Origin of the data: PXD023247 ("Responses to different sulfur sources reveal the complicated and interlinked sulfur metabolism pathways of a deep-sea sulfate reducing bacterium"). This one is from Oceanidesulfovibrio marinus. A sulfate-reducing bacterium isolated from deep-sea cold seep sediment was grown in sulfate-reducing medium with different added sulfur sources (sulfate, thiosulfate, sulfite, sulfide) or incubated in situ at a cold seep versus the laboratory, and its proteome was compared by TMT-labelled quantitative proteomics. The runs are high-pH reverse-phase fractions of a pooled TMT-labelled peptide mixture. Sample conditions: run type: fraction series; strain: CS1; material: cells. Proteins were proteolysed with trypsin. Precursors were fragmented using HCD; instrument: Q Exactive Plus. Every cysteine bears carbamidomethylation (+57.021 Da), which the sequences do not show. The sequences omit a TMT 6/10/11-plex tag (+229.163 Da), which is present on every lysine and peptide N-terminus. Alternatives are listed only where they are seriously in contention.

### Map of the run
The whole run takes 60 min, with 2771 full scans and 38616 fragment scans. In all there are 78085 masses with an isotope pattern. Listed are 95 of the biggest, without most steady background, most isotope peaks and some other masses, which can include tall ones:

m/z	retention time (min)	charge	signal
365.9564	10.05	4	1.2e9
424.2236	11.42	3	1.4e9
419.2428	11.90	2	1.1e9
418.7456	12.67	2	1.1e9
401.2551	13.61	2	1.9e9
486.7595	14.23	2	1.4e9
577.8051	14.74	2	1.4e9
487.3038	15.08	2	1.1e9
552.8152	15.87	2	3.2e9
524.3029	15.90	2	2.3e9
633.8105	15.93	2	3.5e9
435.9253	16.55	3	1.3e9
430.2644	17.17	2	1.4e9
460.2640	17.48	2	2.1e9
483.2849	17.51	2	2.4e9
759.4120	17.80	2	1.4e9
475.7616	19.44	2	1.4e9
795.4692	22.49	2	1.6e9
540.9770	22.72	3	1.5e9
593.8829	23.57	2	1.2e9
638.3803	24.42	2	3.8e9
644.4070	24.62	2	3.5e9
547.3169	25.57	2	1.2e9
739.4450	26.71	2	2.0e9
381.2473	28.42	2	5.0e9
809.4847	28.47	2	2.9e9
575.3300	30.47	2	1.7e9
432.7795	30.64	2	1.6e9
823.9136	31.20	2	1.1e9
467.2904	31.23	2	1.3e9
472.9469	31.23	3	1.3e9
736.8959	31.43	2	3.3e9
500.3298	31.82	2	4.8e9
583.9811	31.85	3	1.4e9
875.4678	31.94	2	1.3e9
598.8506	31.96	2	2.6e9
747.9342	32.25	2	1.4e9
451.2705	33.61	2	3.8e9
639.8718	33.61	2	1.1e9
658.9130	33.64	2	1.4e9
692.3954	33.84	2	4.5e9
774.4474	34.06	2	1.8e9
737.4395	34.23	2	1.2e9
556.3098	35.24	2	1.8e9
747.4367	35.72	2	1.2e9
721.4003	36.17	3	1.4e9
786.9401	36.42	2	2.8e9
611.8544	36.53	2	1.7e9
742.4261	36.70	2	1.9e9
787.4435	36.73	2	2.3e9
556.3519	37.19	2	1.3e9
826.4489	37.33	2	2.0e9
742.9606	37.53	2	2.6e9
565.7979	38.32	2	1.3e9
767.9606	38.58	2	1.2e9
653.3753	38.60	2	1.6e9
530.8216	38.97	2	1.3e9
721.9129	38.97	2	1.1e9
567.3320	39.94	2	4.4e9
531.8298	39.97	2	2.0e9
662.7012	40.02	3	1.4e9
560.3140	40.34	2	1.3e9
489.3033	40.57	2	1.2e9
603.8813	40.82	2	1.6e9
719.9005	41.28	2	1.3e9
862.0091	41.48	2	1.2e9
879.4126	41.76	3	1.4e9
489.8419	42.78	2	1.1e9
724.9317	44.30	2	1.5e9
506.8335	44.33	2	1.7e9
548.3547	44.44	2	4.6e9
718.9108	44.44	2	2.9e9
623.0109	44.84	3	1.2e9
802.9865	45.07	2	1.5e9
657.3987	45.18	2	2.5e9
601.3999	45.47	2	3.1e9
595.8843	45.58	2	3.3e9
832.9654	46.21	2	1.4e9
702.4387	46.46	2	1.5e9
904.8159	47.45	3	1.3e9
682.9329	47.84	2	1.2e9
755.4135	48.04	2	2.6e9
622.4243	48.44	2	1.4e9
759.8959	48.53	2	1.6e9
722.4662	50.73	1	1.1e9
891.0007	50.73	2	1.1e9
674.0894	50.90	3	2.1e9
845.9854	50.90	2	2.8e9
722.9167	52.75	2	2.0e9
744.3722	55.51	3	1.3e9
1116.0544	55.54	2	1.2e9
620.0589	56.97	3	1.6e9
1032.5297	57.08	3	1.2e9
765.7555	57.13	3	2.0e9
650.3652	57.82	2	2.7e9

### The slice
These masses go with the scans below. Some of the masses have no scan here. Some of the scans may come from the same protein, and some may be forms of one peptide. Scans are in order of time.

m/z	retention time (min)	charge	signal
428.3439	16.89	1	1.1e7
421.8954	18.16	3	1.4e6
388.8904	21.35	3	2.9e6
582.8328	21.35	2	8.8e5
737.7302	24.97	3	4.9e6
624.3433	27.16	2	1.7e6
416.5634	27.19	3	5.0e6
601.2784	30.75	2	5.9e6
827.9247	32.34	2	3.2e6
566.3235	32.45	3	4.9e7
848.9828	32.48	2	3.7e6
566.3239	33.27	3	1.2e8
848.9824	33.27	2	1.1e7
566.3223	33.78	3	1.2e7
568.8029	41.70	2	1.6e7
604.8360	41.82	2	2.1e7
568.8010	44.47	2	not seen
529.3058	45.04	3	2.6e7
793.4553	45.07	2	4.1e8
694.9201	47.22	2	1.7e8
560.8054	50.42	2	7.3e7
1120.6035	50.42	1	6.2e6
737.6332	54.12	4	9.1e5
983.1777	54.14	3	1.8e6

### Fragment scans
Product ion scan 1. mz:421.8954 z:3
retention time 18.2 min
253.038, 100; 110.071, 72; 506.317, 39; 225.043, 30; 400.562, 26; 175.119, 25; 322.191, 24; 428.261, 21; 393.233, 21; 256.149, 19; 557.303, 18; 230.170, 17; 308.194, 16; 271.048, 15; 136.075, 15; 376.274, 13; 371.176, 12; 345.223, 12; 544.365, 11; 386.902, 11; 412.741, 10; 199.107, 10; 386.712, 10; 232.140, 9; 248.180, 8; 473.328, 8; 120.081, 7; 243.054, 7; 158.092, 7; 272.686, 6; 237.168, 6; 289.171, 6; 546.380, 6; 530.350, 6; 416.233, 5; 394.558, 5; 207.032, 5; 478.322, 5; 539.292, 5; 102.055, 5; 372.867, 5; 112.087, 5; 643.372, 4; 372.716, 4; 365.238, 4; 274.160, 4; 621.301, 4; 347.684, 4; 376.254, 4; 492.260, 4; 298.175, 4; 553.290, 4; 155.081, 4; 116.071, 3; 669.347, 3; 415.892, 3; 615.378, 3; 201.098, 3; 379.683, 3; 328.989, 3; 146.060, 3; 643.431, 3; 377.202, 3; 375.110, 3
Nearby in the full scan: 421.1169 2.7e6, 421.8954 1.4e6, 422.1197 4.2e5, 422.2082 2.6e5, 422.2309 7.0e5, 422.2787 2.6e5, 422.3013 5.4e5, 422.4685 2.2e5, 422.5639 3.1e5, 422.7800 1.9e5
Shortlist:
1) YLHEM(ox)LGR [99%]
Peak assignments: 175.119 y1 +R; 232.140 y2 +G; 345.223 y3 +L; 492.260 y4 +M(ox); 621.301 y5 +E; 379.683 y6++ +H; 393.233 b1 +Y; 506.317 b2 +L; 643.372 b3 +H; 322.191 b3++; 386.712 b4++ +E; 158.092 y1-NH3; 428.261 y4-CH4SO; 557.303 y5-CH4SO; 347.684 y6-CH4SO++; 365.238 a1; 478.322 a2; 615.378 a3; 400.562 precursor-CH4SO+++; 415.892 precursor-H2O+++; 102.055 Imm-E; 110.071 Imm-H; 112.087 Imm-R-NH3; 136.075 Imm-Y; 230.170 intact tag

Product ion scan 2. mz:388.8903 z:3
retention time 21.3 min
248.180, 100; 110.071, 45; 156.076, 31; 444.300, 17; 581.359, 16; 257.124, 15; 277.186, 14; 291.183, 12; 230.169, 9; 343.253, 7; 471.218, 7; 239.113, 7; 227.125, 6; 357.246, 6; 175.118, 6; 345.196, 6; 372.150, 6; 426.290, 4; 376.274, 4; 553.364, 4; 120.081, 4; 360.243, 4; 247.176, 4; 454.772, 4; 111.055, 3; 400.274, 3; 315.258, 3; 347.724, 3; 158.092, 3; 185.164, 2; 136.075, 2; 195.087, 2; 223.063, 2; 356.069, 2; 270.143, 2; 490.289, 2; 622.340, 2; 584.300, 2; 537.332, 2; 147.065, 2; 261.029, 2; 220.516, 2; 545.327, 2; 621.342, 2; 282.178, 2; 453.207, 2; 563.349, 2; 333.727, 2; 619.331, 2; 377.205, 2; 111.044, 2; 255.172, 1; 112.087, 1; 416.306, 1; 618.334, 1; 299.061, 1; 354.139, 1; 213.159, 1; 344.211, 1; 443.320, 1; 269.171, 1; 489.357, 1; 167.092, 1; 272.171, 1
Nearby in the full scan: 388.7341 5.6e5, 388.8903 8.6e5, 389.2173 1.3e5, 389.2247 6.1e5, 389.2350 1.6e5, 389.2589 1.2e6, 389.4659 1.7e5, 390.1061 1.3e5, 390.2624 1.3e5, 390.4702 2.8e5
Shortlist:
1) ITHIVDTH [99%]
Peak assignments: 156.076 y1 +H; 257.124 y2 +T; 372.150 y3 +D; 471.218 y4 +V; 584.300 y5 +I; 343.253 b1 +I; 444.300 b2 +T; 581.359 b3 +H; 291.183 b3++; 347.724 b4++ +I; 454.772 b6++ +VD; 239.113 y2-H2O; 354.139 y3-H2O; 453.207 y4-H2O; 426.290 b2-H2O; 563.349 b3-H2O; 282.178 b3-H2O++; 315.258 a1; 416.306 a2; 553.364 a3; 185.164 internal-IV-CO; 213.159 internal-IV; 110.071 Imm-H; 230.169 intact tag

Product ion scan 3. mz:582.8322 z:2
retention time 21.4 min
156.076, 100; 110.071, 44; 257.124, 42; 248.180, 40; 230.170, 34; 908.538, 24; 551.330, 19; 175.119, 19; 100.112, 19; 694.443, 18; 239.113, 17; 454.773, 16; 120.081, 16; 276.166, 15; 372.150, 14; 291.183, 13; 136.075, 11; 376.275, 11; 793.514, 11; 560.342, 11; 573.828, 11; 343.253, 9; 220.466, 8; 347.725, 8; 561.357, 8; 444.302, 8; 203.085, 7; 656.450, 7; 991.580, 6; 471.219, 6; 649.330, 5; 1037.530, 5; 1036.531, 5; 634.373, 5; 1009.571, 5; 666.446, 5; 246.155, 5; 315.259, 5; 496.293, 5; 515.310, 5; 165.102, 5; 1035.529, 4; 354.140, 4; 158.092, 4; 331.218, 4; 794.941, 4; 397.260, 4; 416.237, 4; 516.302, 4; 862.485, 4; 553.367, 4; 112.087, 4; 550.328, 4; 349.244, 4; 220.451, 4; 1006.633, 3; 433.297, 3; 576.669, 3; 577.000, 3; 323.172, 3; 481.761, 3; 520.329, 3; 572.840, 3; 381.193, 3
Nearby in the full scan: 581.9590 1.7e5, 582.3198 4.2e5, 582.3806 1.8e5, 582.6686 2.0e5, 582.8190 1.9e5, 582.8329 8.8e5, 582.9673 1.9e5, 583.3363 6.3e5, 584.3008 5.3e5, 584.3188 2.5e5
Same neutral mass as scan 2, at another charge and at about the same time. Shared peaks include that scan's b1, b2, b4++, b6++, y1, y2, y3 and y4.
Shortlist:
1) ITHIVDTH [99%]
Peak assignments: 156.076 y1 +H; 257.124 y2 +T; 372.150 y3 +D; 471.219 y4 +V; 343.253 b1 +I; 444.302 b2 +T; 694.443 b4 +HI; 347.725 b4++; 793.514 b5 +V; 397.260 b5++; 908.538 b6 +D; 454.773 b6++; 239.113 y2-H2O; 354.140 y3-H2O; 991.580 b7-H2O; 496.293 b7-H2O++; 315.259 a1; 553.367 a3; 666.446 a4; 573.828 precursor-H2O++; 110.071 Imm-H; 230.170 intact tag

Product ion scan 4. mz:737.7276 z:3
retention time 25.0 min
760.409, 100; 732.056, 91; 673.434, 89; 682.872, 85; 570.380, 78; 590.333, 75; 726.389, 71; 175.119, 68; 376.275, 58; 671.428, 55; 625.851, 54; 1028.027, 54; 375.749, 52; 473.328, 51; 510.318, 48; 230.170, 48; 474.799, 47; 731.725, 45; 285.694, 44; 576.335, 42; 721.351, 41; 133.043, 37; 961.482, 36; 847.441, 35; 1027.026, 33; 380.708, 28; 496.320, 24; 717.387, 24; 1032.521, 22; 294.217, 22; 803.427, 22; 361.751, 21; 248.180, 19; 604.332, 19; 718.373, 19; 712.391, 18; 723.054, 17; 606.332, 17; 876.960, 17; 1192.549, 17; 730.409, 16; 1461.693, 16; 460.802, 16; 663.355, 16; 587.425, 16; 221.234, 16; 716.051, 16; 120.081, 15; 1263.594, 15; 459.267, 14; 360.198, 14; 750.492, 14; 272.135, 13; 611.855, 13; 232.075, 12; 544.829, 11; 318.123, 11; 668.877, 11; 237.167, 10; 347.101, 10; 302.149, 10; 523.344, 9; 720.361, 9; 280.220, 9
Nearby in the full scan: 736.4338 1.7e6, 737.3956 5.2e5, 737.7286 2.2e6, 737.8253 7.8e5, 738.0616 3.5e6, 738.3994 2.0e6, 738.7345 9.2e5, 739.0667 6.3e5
Shortlist:
1) KYPTACANSPGFVANR [99%]
Peak assignments: 175.119 y1 +R; 360.198 y3 +AN; 459.267 y4 +V; 606.332 y5 +F; 663.355 y6 +G; 760.409 y7 +P; 380.708 y7++; 847.441 y8 +S; 961.482 y9 +N; 1032.521 y10 +A; 1192.549 y11 +C; 1263.594 y12 +A; 1461.693 y14 +PT; 587.425 b1 +K; 294.217 b1++; 750.492 b2 +Y; 375.749 b2++; 474.799 b4++ +PT; 510.318 b5++ +A; 590.333 b6++ +C; 625.851 b7++ +A; 682.872 b8++ +N; 726.389 b9++ +S; 803.427 b11++ +PG; 876.960 b12++ +F; 272.135 y2-NH3; 717.387 b9-H2O++; 731.725 precursor-H2O+++; 732.056 precursor-NH3+++; 232.075 internal-AC; 302.149 internal-PGF; 120.081 Imm-F; 133.043 Imm-C(cam); 230.170 intact tag
Another precursor seems to contribute: M(ox)QVNTM(ox)DCQGCGNCADICPPK, 4+, precursor 737.32. Ions: 376.275 y1; 473.328 y2; 570.380 y3; 604.332 b3; 718.373 b4; 730.409 y4

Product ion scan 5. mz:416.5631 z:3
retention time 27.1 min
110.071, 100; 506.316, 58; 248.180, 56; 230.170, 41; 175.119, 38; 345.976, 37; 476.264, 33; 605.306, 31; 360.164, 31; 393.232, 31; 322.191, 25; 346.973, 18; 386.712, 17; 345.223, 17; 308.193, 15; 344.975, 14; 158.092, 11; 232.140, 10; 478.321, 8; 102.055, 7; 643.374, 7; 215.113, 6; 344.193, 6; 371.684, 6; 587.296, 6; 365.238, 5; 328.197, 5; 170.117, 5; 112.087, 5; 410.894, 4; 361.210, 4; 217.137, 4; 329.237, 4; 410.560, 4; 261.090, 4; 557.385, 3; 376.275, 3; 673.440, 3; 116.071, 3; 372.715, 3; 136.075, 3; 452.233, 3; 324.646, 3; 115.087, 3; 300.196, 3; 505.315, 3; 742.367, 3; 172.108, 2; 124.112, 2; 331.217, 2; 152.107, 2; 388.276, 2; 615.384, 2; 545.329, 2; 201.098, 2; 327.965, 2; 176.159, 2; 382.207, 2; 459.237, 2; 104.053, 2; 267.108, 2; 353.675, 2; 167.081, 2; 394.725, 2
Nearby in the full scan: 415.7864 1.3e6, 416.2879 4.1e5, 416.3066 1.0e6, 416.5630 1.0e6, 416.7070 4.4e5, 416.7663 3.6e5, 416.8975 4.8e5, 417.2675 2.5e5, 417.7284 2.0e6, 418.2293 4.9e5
Against scan 1, the neutral mass is about 16.00 Da lighter. The peaks in common include that scan's b1, b2, b3, b3++, b4++, y1, y2 and y3. Shifted by that mass, divided by the ion's charge: scan 1's y4 to 476.264, y5 to 605.306, y6++ to 371.684.
Shortlist:
1) YLHEMLGR [99%]
Peak assignments: 175.119 y1 +R; 232.140 y2 +G; 345.223 y3 +L; 476.264 y4 +M; 605.306 y5 +E; 742.367 y6 +H; 371.684 y6++; 393.232 b1 +Y; 506.316 b2 +L; 643.374 b3 +H; 322.191 b3++; 386.712 b4++ +E; 452.233 b5++ +M; 158.092 y1-NH3; 215.113 y2-NH3; 328.197 y3-NH3; 459.237 y4-NH3; 587.296 y5-H2O; 365.238 a1; 478.321 a2; 615.384 a3; 410.560 precursor-H2O+++; 261.090 internal-EM; 267.108 internal-HE; 102.055 Imm-E; 104.053 Imm-M; 110.071 Imm-H; 112.087 Imm-R-NH3; 136.075 Imm-Y; 230.170 intact tag; 410.894 precursor-H2O+++ isotope

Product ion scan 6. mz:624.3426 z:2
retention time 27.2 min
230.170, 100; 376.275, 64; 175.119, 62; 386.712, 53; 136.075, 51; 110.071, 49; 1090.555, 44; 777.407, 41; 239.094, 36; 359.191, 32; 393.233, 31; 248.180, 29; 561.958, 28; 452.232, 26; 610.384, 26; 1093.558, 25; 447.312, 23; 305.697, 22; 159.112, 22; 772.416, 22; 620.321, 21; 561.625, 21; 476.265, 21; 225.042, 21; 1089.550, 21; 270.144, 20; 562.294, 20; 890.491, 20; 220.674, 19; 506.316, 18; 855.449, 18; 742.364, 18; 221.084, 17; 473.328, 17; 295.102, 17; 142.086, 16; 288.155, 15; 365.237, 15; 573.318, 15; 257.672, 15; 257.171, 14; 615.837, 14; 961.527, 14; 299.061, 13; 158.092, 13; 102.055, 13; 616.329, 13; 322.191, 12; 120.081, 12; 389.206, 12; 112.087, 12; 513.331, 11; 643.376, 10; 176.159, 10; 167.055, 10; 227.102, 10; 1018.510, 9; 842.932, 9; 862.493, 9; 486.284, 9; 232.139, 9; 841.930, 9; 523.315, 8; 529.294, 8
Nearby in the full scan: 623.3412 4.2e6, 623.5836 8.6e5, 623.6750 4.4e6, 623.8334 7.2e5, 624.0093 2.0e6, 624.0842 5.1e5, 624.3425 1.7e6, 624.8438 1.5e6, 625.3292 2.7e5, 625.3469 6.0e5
The same neutral mass as scan 5, in a different charge state and at about the same time. Recurring here: that scan's b2, b3, b4++, b5++, y1, y2, y4 and y6.
Shortlist:
1) YLHEMLGR [99%]
Peak assignments: 175.119 y1 +R; 232.139 y2 +G; 476.265 y4 +ML; 742.364 y6 +HE; 855.449 y7 +L; 393.233 b1 +Y; 506.316 b2 +L; 643.376 b3 +H; 772.416 b4 +E; 386.712 b4++; 452.232 b5++ +M; 158.092 y1-NH3; 365.237 a1; 102.055 Imm-E; 110.071 Imm-H; 112.087 Imm-R-NH3; 136.075 Imm-Y; 230.170 intact tag

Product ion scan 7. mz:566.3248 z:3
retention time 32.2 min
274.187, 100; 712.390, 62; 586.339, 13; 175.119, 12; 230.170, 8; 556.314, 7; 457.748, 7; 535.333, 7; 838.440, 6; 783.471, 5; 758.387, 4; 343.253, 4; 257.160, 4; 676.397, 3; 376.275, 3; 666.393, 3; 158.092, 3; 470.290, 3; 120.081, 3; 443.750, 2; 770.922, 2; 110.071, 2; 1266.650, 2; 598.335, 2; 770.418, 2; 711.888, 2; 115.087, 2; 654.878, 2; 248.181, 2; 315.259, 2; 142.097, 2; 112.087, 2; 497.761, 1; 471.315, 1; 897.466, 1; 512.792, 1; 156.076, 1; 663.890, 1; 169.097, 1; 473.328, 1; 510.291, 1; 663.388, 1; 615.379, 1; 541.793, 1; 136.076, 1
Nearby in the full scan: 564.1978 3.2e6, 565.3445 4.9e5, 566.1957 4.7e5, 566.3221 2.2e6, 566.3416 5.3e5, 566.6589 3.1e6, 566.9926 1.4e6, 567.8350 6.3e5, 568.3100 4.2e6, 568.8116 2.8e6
Shortlist:
1) LQN(deam)GDRPALLDVR [99%]
Peak assignments: 175.119 y1 +R; 274.187 y2 +V; 615.379 y5 +LLD; 783.471 y7 +PA; 470.290 y8++ +R; 556.314 y10++ +GD; 343.253 b1 +L; 471.315 b2 +Q; 586.339 b3 +N(deam); 758.387 b5 +GD; 457.748 b6++ +R; 541.793 b8++ +PA; 598.335 b9++ +L; 654.878 b10++ +L; 712.390 b11++ +D; 158.092 y1-NH3; 257.160 y2-NH3; 897.466 b6-NH3; 497.761 b7-NH3++; 315.259 a1; 169.097 internal-PA; 510.291 internal-PALLD; 112.087 Imm-R-NH3; 230.170 intact tag

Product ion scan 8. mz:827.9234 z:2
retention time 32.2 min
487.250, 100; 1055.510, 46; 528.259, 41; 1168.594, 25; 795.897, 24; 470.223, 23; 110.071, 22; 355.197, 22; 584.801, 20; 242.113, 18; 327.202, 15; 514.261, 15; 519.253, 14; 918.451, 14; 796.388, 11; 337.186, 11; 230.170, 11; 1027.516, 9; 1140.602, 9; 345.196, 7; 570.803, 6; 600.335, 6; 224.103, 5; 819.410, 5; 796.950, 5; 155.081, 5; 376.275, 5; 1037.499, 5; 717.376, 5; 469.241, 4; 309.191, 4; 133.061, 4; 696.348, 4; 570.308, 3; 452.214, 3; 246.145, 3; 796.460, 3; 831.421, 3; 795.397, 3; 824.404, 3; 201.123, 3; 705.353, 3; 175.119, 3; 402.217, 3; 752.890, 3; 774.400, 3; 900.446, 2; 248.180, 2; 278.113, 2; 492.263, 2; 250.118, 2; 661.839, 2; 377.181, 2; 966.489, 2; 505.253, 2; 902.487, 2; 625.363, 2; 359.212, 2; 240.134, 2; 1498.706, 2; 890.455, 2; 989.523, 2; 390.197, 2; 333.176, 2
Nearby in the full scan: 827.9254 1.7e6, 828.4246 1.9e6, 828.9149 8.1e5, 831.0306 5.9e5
Shortlist:
1) DGPAFGGSHIPGSLN [99%]
Peak assignments: 133.061 y1 +N; 246.145 y2 +L; 333.176 y3 +S; 390.197 y4 +G; 487.250 y5 +P; 600.335 y6 +I; 345.196 b1 +D; 402.217 b2 +G; 570.308 b4 +PA; 717.376 b5 +F; 774.400 b6 +G; 831.421 b7 +G; 918.451 b8 +S; 1055.510 b9 +H; 528.259 b9++; 1168.594 b10 +I; 584.801 b10++; 661.839 b12++ +PG; 705.353 b13++ +S; 469.241 y5-H2O; 470.223 y5-NH3; 900.446 b8-H2O; 1037.499 b9-H2O; 519.253 b9-H2O++; 696.348 b13-H2O++; 752.890 b14-H2O++; 890.455 a8; 1027.516 a9; 1140.602 a10; 819.410 precursor-NH3++; 155.081 internal-GP; 201.123 internal-SL; 224.103 internal-PGS-H2O; 242.113 internal-PGS; 355.197 internal-IPGS; 110.071 Imm-H; 230.170 intact tag

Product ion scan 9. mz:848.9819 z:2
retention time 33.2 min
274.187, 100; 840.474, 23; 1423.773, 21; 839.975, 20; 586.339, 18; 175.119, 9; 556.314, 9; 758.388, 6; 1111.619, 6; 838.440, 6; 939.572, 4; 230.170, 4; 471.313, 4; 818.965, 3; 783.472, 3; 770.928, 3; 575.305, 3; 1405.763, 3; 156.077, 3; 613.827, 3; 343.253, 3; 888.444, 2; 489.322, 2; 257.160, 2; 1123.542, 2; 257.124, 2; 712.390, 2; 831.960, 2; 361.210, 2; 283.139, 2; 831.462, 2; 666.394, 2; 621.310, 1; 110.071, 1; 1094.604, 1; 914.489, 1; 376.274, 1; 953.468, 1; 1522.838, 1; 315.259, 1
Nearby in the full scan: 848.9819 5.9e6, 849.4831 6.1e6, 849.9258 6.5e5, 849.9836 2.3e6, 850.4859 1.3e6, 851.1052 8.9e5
Same neutral mass as scan 7, at another charge. Shared peaks include scan 7's b2, b3, b5, b11++, y1, y2, y7 and y10++.
Shortlist:
1) LQN(deam)GDRPALLDVR [99%]
Peak assignments: 175.119 y1 +R; 274.187 y2 +V; 783.472 y7; 939.572 y8 +R; 1111.619 y10 +GD; 556.314 y10++; 613.827 y11++ +N(deam); 343.253 b1 +L; 471.313 b2 +Q; 586.339 b3 +N(deam); 758.388 b5 +GD; 914.489 b6 +R; 1423.773 b11; 712.390 b11++; 1522.838 b12 +V; 257.160 y2-NH3; 1094.604 y10-NH3; 1405.763 b11-H2O; 315.259 a1; 839.975 precursor-H2O++; 840.474 precursor-NH3++; 230.170 intact tag

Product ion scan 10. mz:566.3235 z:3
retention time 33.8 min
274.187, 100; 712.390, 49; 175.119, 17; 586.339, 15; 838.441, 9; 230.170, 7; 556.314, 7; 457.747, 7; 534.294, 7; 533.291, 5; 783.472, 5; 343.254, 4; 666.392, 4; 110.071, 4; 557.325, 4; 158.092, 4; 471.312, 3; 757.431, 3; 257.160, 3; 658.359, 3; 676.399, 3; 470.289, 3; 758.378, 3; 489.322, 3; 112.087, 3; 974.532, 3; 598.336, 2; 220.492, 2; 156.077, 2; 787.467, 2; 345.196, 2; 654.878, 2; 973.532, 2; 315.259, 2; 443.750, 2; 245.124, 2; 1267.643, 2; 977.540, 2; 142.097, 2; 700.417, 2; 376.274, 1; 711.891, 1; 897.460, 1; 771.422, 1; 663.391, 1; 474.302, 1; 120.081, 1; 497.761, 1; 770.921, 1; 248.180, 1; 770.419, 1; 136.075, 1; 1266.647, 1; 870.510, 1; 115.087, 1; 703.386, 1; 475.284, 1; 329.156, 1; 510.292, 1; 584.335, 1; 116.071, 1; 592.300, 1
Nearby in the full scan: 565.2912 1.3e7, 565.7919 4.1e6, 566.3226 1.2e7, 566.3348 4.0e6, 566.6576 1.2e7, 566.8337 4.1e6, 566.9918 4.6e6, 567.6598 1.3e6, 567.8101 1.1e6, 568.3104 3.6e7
The same neutral mass as scan 9, in a different charge state. Recurring here: scan 9's b1, b2, b3, b11++, y1, y2, y7 and y10++.
Shortlist:
1) LQN(deam)GDRPALLDVR [99%]
Peak assignments: 175.119 y1 +R; 274.187 y2 +V; 783.472 y7; 470.289 y8++ +R; 556.314 y10++ +GD; 343.254 b1 +L; 471.312 b2 +Q; 586.339 b3 +N(deam); 457.747 b6++ +GDR; 598.336 b9++ +PAL; 654.878 b10++ +L; 712.390 b11++ +D; 158.092 y1-NH3; 257.160 y2-NH3; 897.460 b6-NH3; 497.761 b7-NH3++; 703.386 b11-H2O++; 315.259 a1; 329.156 internal-GDR; 510.292 internal-PALLD; 112.087 Imm-R-NH3; 230.170 intact tag

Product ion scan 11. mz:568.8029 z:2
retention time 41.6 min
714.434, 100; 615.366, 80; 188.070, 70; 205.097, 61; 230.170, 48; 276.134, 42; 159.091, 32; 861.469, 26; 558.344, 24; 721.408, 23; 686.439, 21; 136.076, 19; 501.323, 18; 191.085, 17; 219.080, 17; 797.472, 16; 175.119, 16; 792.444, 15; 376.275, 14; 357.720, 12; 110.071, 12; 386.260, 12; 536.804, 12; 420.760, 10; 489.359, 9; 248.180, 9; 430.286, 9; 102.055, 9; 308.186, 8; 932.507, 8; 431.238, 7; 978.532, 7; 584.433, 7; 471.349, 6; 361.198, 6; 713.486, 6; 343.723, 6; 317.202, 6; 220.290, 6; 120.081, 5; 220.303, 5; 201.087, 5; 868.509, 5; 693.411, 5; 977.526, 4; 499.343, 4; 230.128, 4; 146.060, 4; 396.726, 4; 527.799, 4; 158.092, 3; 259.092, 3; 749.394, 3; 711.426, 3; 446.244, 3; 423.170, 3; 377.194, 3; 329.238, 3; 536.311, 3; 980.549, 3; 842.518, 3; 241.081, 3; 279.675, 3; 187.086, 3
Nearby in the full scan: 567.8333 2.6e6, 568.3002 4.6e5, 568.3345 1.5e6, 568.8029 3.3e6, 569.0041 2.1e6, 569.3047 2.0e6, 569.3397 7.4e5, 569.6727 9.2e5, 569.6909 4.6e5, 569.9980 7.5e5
Shortlist:
1) SLAGGVM(ox)AW [99%]
Peak assignments: 205.097 y1 +W; 276.134 y2 +A; 423.170 y3 +M(ox); 317.202 b1 +S; 430.286 b2 +L; 501.323 b3 +A; 558.344 b4 +G; 615.366 b5 +G; 714.434 b6 +V; 861.469 b7 +M(ox); 932.507 b8 +A; 187.086 y1-H2O; 797.472 b7-CH4SO; 868.509 b8-CH4SO; 686.439 a6; 536.804 precursor-CH4SO++; 191.085 internal-M(ox)A-CO; 219.080 internal-M(ox)A; 159.091 Imm-W; 230.170 intact tag

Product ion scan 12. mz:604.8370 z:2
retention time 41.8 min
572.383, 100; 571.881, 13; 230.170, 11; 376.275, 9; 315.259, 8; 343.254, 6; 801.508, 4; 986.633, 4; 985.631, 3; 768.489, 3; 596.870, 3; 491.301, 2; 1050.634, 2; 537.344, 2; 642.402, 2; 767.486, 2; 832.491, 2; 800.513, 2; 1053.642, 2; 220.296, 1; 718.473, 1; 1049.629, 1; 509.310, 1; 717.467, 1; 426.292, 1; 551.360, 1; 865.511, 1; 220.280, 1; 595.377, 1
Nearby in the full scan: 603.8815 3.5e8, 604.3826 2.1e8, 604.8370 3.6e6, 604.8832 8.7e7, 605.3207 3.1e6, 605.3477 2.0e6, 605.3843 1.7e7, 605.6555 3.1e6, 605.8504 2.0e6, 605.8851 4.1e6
Shortlist: no reliable match

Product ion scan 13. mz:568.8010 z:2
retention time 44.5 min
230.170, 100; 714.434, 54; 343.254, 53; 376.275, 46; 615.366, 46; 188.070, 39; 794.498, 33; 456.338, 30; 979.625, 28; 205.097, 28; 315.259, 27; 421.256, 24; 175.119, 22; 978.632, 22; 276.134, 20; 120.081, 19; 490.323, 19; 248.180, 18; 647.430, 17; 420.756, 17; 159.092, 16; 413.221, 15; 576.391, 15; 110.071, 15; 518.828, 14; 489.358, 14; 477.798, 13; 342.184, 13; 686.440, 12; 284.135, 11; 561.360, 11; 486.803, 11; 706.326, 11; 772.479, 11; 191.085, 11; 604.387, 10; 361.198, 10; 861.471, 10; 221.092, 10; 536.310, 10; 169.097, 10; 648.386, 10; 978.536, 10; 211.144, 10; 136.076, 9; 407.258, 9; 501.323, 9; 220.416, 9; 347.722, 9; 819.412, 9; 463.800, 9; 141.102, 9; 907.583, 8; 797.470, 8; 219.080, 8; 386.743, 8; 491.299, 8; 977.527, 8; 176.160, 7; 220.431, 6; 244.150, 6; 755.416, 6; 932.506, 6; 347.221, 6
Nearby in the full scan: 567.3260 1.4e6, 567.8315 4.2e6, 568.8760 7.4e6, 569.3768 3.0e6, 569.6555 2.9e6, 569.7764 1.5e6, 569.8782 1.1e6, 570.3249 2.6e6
Same precursor as scan 11, but 3 min later. Shared peaks include scan 11's b3, b5, b6, b7, b8, y1 and y2.
Shortlist:
1) SLAGGVM(ox)AW [98%]
Peak assignments: 205.097 y1 +W; 276.134 y2 +A; 501.323 b3 +SLA; 615.366 b5 +GG; 714.434 b6 +V; 861.471 b7 +M(ox); 932.506 b8 +A; 797.470 b7-CH4SO; 686.440 a6; 159.092 Imm-W; 230.170 intact tag

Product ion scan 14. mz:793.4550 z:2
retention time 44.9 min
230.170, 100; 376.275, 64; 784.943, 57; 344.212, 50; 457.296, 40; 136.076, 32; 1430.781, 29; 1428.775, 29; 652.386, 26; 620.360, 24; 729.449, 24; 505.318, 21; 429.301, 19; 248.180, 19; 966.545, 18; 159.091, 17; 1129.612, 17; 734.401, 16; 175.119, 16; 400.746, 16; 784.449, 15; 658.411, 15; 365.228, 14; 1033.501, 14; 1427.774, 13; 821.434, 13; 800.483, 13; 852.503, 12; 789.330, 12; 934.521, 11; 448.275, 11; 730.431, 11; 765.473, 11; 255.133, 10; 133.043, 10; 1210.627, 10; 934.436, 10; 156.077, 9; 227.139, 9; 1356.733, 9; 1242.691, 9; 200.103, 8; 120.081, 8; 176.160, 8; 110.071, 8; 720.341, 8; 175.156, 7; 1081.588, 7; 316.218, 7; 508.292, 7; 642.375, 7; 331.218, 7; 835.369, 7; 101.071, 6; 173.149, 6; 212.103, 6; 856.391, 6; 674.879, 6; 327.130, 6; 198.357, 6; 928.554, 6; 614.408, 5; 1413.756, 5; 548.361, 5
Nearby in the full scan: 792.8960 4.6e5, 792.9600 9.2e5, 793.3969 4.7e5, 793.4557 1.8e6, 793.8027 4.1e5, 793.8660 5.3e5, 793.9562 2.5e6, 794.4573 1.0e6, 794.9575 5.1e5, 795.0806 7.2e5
Shortlist:
1) NLYNSLFEK [99%]
Peak assignments: 376.275 y1 +K; 505.318 y2 +E; 652.386 y3 +F; 765.473 y4 +L; 852.503 y5 +S; 966.545 y6 +N; 1129.612 y7 +Y; 1242.691 y8 +L; 344.212 b1 +N; 457.296 b2 +L; 620.360 b3 +Y; 734.401 b4 +N; 821.434 b5 +S; 934.521 b6 +L; 1081.588 b7 +F; 1210.627 b8 +E; 316.218 a1; 429.301 a2; 784.449 precursor-H2O++; 784.943 precursor-NH3++; 120.081 Imm-F; 136.076 Imm-Y; 230.170 intact tag

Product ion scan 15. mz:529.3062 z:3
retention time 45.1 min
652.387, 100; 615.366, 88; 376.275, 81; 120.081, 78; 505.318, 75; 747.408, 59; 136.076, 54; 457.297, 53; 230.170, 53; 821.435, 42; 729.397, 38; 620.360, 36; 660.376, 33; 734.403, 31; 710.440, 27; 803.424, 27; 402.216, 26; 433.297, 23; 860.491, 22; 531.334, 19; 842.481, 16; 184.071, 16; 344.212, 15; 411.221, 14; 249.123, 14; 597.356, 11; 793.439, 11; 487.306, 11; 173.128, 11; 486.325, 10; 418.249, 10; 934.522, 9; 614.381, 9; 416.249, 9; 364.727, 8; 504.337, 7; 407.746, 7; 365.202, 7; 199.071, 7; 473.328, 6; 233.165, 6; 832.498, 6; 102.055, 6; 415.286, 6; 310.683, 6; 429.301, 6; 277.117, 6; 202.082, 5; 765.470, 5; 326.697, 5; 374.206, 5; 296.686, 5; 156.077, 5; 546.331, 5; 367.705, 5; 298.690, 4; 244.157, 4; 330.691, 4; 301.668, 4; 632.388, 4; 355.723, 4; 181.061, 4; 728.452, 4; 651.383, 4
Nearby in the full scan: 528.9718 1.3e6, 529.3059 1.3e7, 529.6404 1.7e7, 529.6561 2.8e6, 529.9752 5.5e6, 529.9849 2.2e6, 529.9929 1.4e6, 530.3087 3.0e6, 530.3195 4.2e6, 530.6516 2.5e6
Same neutral mass as scan 14, in a different charge state and at about the same time. Recurring here: that scan's b3, b4, b5, b6, y1, y2, y3 and y4.
Shortlist:
1) NLYNSLFEK [99%]
Peak assignments: 376.275 y1 +K; 505.318 y2 +E; 652.387 y3 +F; 326.697 y3++; 765.470 y4 +L; 344.212 b1 +N; 457.297 b2 +L; 620.360 b3 +Y; 734.403 b4 +N; 821.435 b5 +S; 934.522 b6 +L; 487.306 y2-H2O; 244.157 y2-H2O++; 803.424 b5-H2O; 429.301 a2; 793.439 a5; 184.071 internal-NS-H2O; 202.082 internal-NS; 249.123 internal-FE-CO; 277.117 internal-FE; 102.055 Imm-E; 120.081 Imm-F; 136.076 Imm-Y; 230.170 intact tag

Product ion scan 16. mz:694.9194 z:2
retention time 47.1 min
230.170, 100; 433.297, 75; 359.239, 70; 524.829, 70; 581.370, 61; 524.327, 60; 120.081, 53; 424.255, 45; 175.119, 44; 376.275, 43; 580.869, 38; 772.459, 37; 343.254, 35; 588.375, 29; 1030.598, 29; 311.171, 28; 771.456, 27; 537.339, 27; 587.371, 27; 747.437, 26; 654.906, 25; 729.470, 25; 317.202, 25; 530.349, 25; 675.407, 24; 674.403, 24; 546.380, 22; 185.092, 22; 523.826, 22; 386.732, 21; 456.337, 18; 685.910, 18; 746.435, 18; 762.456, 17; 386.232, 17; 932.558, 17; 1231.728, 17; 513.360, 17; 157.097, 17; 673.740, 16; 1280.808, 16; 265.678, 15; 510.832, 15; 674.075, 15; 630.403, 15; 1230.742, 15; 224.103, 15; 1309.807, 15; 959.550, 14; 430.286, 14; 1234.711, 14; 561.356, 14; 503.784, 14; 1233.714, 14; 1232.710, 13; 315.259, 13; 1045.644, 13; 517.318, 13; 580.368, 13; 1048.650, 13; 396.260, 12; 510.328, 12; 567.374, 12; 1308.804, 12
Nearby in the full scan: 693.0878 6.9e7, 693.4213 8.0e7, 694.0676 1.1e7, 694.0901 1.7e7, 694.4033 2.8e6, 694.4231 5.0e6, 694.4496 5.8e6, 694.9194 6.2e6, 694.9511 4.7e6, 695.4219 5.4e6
Shortlist:
1) SISLVVSDLAR [99%]
Peak assignments: 175.119 y1 +R; 359.239 y3 +LA; 959.550 y9; 317.202 b1 +S; 430.286 b2 +I; 517.318 b3 +S; 630.403 b4 +L; 729.470 b5 +V; 1030.598 b8 +VSD; 685.910 precursor-H2O++; 230.170 intact tag

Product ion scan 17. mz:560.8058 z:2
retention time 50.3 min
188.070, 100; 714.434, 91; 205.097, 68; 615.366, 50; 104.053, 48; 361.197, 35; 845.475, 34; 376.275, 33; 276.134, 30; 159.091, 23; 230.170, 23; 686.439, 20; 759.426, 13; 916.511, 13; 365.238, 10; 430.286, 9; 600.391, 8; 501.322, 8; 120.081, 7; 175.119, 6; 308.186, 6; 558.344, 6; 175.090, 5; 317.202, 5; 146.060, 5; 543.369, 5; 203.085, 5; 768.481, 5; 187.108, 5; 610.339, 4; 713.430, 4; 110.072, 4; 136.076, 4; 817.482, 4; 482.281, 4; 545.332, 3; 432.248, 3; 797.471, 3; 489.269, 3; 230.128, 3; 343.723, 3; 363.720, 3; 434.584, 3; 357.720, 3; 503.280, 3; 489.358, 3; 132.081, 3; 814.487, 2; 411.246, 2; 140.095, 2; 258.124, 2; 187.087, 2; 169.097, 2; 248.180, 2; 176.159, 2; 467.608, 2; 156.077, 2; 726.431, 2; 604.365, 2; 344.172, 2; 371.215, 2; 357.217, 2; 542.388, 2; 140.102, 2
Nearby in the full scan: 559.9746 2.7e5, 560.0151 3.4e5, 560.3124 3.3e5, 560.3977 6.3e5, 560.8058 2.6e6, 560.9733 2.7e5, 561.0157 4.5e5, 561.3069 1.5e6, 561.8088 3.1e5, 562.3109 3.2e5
Against scan 13, this peptide measures about 15.99 Da lighter. The peaks in common include scan 13's b3, b5, b6, y1 and y2. Shifted by that mass: scan 13's b7 to 845.475, b8 to 916.511.
Shortlist:
1) SLAGGVMAW [99%]
Peak assignments: 205.097 y1 +W; 276.134 y2 +A; 317.202 b1 +S; 430.286 b2 +L; 501.322 b3 +A; 558.344 b4 +G; 615.366 b5 +G; 714.434 b6 +V; 845.475 b7 +M; 916.511 b8 +A; 187.087 y1-H2O; 258.124 y2-H2O; 686.439 a6; 817.482 a7; 175.090 internal-MA-CO; 203.085 internal-MA; 104.053 Imm-M; 159.091 Imm-W; 230.170 intact tag

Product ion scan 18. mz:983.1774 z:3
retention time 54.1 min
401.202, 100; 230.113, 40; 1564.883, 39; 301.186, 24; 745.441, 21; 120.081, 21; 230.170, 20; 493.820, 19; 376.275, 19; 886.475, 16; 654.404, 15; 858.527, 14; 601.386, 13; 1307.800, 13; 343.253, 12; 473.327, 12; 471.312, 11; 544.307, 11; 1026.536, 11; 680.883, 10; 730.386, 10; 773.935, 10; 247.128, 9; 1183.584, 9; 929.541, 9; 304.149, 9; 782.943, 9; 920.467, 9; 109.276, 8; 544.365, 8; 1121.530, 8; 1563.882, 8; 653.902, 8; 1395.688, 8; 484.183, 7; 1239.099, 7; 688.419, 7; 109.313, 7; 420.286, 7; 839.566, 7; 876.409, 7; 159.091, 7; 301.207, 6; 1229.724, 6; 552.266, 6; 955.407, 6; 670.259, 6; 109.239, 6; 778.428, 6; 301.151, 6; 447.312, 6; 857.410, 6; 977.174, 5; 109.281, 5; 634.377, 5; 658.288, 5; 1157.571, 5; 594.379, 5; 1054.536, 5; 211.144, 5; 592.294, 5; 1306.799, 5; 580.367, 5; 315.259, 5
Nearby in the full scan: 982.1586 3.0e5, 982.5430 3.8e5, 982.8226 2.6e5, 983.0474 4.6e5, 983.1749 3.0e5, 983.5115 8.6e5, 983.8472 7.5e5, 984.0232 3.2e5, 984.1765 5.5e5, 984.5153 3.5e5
Shortlist:
1) LQYGSFEEFAGEMGGEFPLRPK [99%]
Peak assignments: 376.275 y1 +K; 473.327 y2 +P; 839.566 y5 +PLR; 420.286 y5++; 493.820 y6++ +F; 1229.724 y9 +GGE; 680.883 y10++ +M; 1157.571 y19++; 1239.099 y20++ +Y; 343.253 b1 +L; 471.312 b2 +Q; 634.377 b3 +Y; 778.428 b5 +GS; 1054.536 b7 +FE; 1183.584 b8 +E; 315.259 a1; 977.174 precursor-H2O+++; 120.081 Imm-F; 230.170 intact tag

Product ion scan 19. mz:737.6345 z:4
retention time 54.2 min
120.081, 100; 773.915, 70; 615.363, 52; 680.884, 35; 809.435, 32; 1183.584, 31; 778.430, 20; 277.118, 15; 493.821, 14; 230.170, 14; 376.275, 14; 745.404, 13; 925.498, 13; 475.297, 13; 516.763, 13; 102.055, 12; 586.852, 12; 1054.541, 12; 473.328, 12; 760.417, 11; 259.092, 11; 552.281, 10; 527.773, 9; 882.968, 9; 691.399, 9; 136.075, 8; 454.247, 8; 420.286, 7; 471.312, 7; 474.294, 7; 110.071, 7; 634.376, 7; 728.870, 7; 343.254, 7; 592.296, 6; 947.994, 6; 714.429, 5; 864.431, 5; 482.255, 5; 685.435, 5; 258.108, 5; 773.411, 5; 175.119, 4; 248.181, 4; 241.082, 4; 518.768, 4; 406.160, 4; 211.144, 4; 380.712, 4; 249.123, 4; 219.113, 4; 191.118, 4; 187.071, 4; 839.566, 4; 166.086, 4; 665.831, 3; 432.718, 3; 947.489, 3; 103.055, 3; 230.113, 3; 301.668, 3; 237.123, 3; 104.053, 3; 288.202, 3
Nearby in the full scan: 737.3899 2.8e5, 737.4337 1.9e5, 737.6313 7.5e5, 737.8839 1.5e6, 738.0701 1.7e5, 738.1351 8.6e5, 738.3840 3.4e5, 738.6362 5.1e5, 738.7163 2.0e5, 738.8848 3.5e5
The same neutral mass as scan 18, in a different charge state and at about the same time. Shared peaks include scan 18's b7, b8, y1, y2, y5, y5++, y6++ and y10++.
Shortlist:
1) LQYGSFEEFAGEMGGEFPLRPK [99%]
Peak assignments: 376.275 y1 +K; 473.328 y2 +P; 839.566 y5 +PLR; 420.286 y5++; 493.821 y6++ +F; 586.852 y8++ +GE; 615.363 y9++ +G; 680.884 y10++ +M; 745.404 y11++ +E; 773.915 y12++ +G; 809.435 y13++ +A; 882.968 y14++ +F; 947.489 y15++ +E; 343.254 b1 +L; 471.312 b2 +Q; 634.376 b3 +Y; 691.399 b4 +G; 778.430 b5 +S; 925.498 b6 +F; 1054.541 b7 +E; 1183.584 b8 +E; 760.417 b5-H2O; 187.071 internal-GE; 191.118 internal-FA-CO; 211.144 internal-PL; 219.113 internal-FA; 241.082 internal-EE-H2O; 249.123 internal-FE-CO; 258.108 internal-AGE; 259.092 internal-EE; 277.118 internal-FE; 406.160 internal-FEE; 102.055 Imm-E; 104.053 Imm-M; 120.081 Imm-F; 136.075 Imm-Y; 230.170 intact tag; 947.994 y15++ isotope

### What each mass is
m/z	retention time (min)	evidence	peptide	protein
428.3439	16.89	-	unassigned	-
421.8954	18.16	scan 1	YLHEM(ox)LGR	3-hydroxyacyl-CoA dehydrogenase family protein (A0ABX6NGQ7)
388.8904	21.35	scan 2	ITHIVDTH	MBL fold metallo-hydrolase (A0ABX6NJG1)
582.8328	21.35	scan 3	ITHIVDTH	MBL fold metallo-hydrolase (A0ABX6NJG1)
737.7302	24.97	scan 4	KYPTACANSPGFVANR	3-hydroxyacyl-CoA dehydrogenase family protein (A0ABX6NGQ7)
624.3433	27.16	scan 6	YLHEMLGR	3-hydroxyacyl-CoA dehydrogenase family protein (A0ABX6NGQ7)
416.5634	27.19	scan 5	YLHEMLGR	3-hydroxyacyl-CoA dehydrogenase family protein (A0ABX6NGQ7)
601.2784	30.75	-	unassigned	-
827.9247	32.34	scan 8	DGPAFGGSHIPGSLN	MBL fold metallo-hydrolase (A0ABX6NJG1)
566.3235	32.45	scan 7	LQN(deam)GDRPALLDVR	MBL fold metallo-hydrolase (A0ABX6NJG1)
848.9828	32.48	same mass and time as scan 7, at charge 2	LQN(deam)GDRPALLDVR	MBL fold metallo-hydrolase (A0ABX6NJG1)
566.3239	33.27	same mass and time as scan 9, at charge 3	LQN(deam)GDRPALLDVR	MBL fold metallo-hydrolase (A0ABX6NJG1)
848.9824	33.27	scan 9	LQN(deam)GDRPALLDVR	MBL fold metallo-hydrolase (A0ABX6NJG1)
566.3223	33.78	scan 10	LQN(deam)GDRPALLDVR	MBL fold metallo-hydrolase (A0ABX6NJG1)
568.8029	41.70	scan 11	SLAGGVM(ox)AW	MBL fold metallo-hydrolase (A0ABX6NJG1)
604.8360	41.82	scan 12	unassigned	-
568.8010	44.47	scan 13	SLAGGVM(ox)AW	MBL fold metallo-hydrolase (A0ABX6NJG1)
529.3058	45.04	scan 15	NLYNSLFEK	MBL fold metallo-hydrolase (A0ABX6NJG1)
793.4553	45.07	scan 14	NLYNSLFEK	MBL fold metallo-hydrolase (A0ABX6NJG1)
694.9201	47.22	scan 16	SISLVVSDLAR	MBL fold metallo-hydrolase (A0ABX6NJG1)
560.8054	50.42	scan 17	SLAGGVMAW	MBL fold metallo-hydrolase (A0ABX6NJG1)
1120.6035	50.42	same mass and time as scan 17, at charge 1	SLAGGVMAW	MBL fold metallo-hydrolase (A0ABX6NJG1)
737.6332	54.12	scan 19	LQYGSFEEFAGEMGGEFPLRPK	MBL fold metallo-hydrolase (A0ABX6NJG1)
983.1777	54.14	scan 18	LQYGSFEEFAGEMGGEFPLRPK	MBL fold metallo-hydrolase (A0ABX6NJG1)

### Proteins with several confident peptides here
- Scans 1, 4, 5 and 6: 2 peptides of 3-hydroxyacyl-CoA dehydrogenase family protein (E8L03_13150, A0ABX6NGQ7). These scans cover residues 178-193 and 251-258 of its 319 residues.
- Scans 2, 3, 7, 8, 9, 10, 11, 13, 14, 15, 16, 17, 18 and 19: 7 peptides of MBL fold metallo-hydrolase (E8L03_18580, A0ABX6NJG1). These scans cover residues 49-56, 116-126, 161-169, 211-232, 277-291, 370-382 and 443-451 of its 462 residues.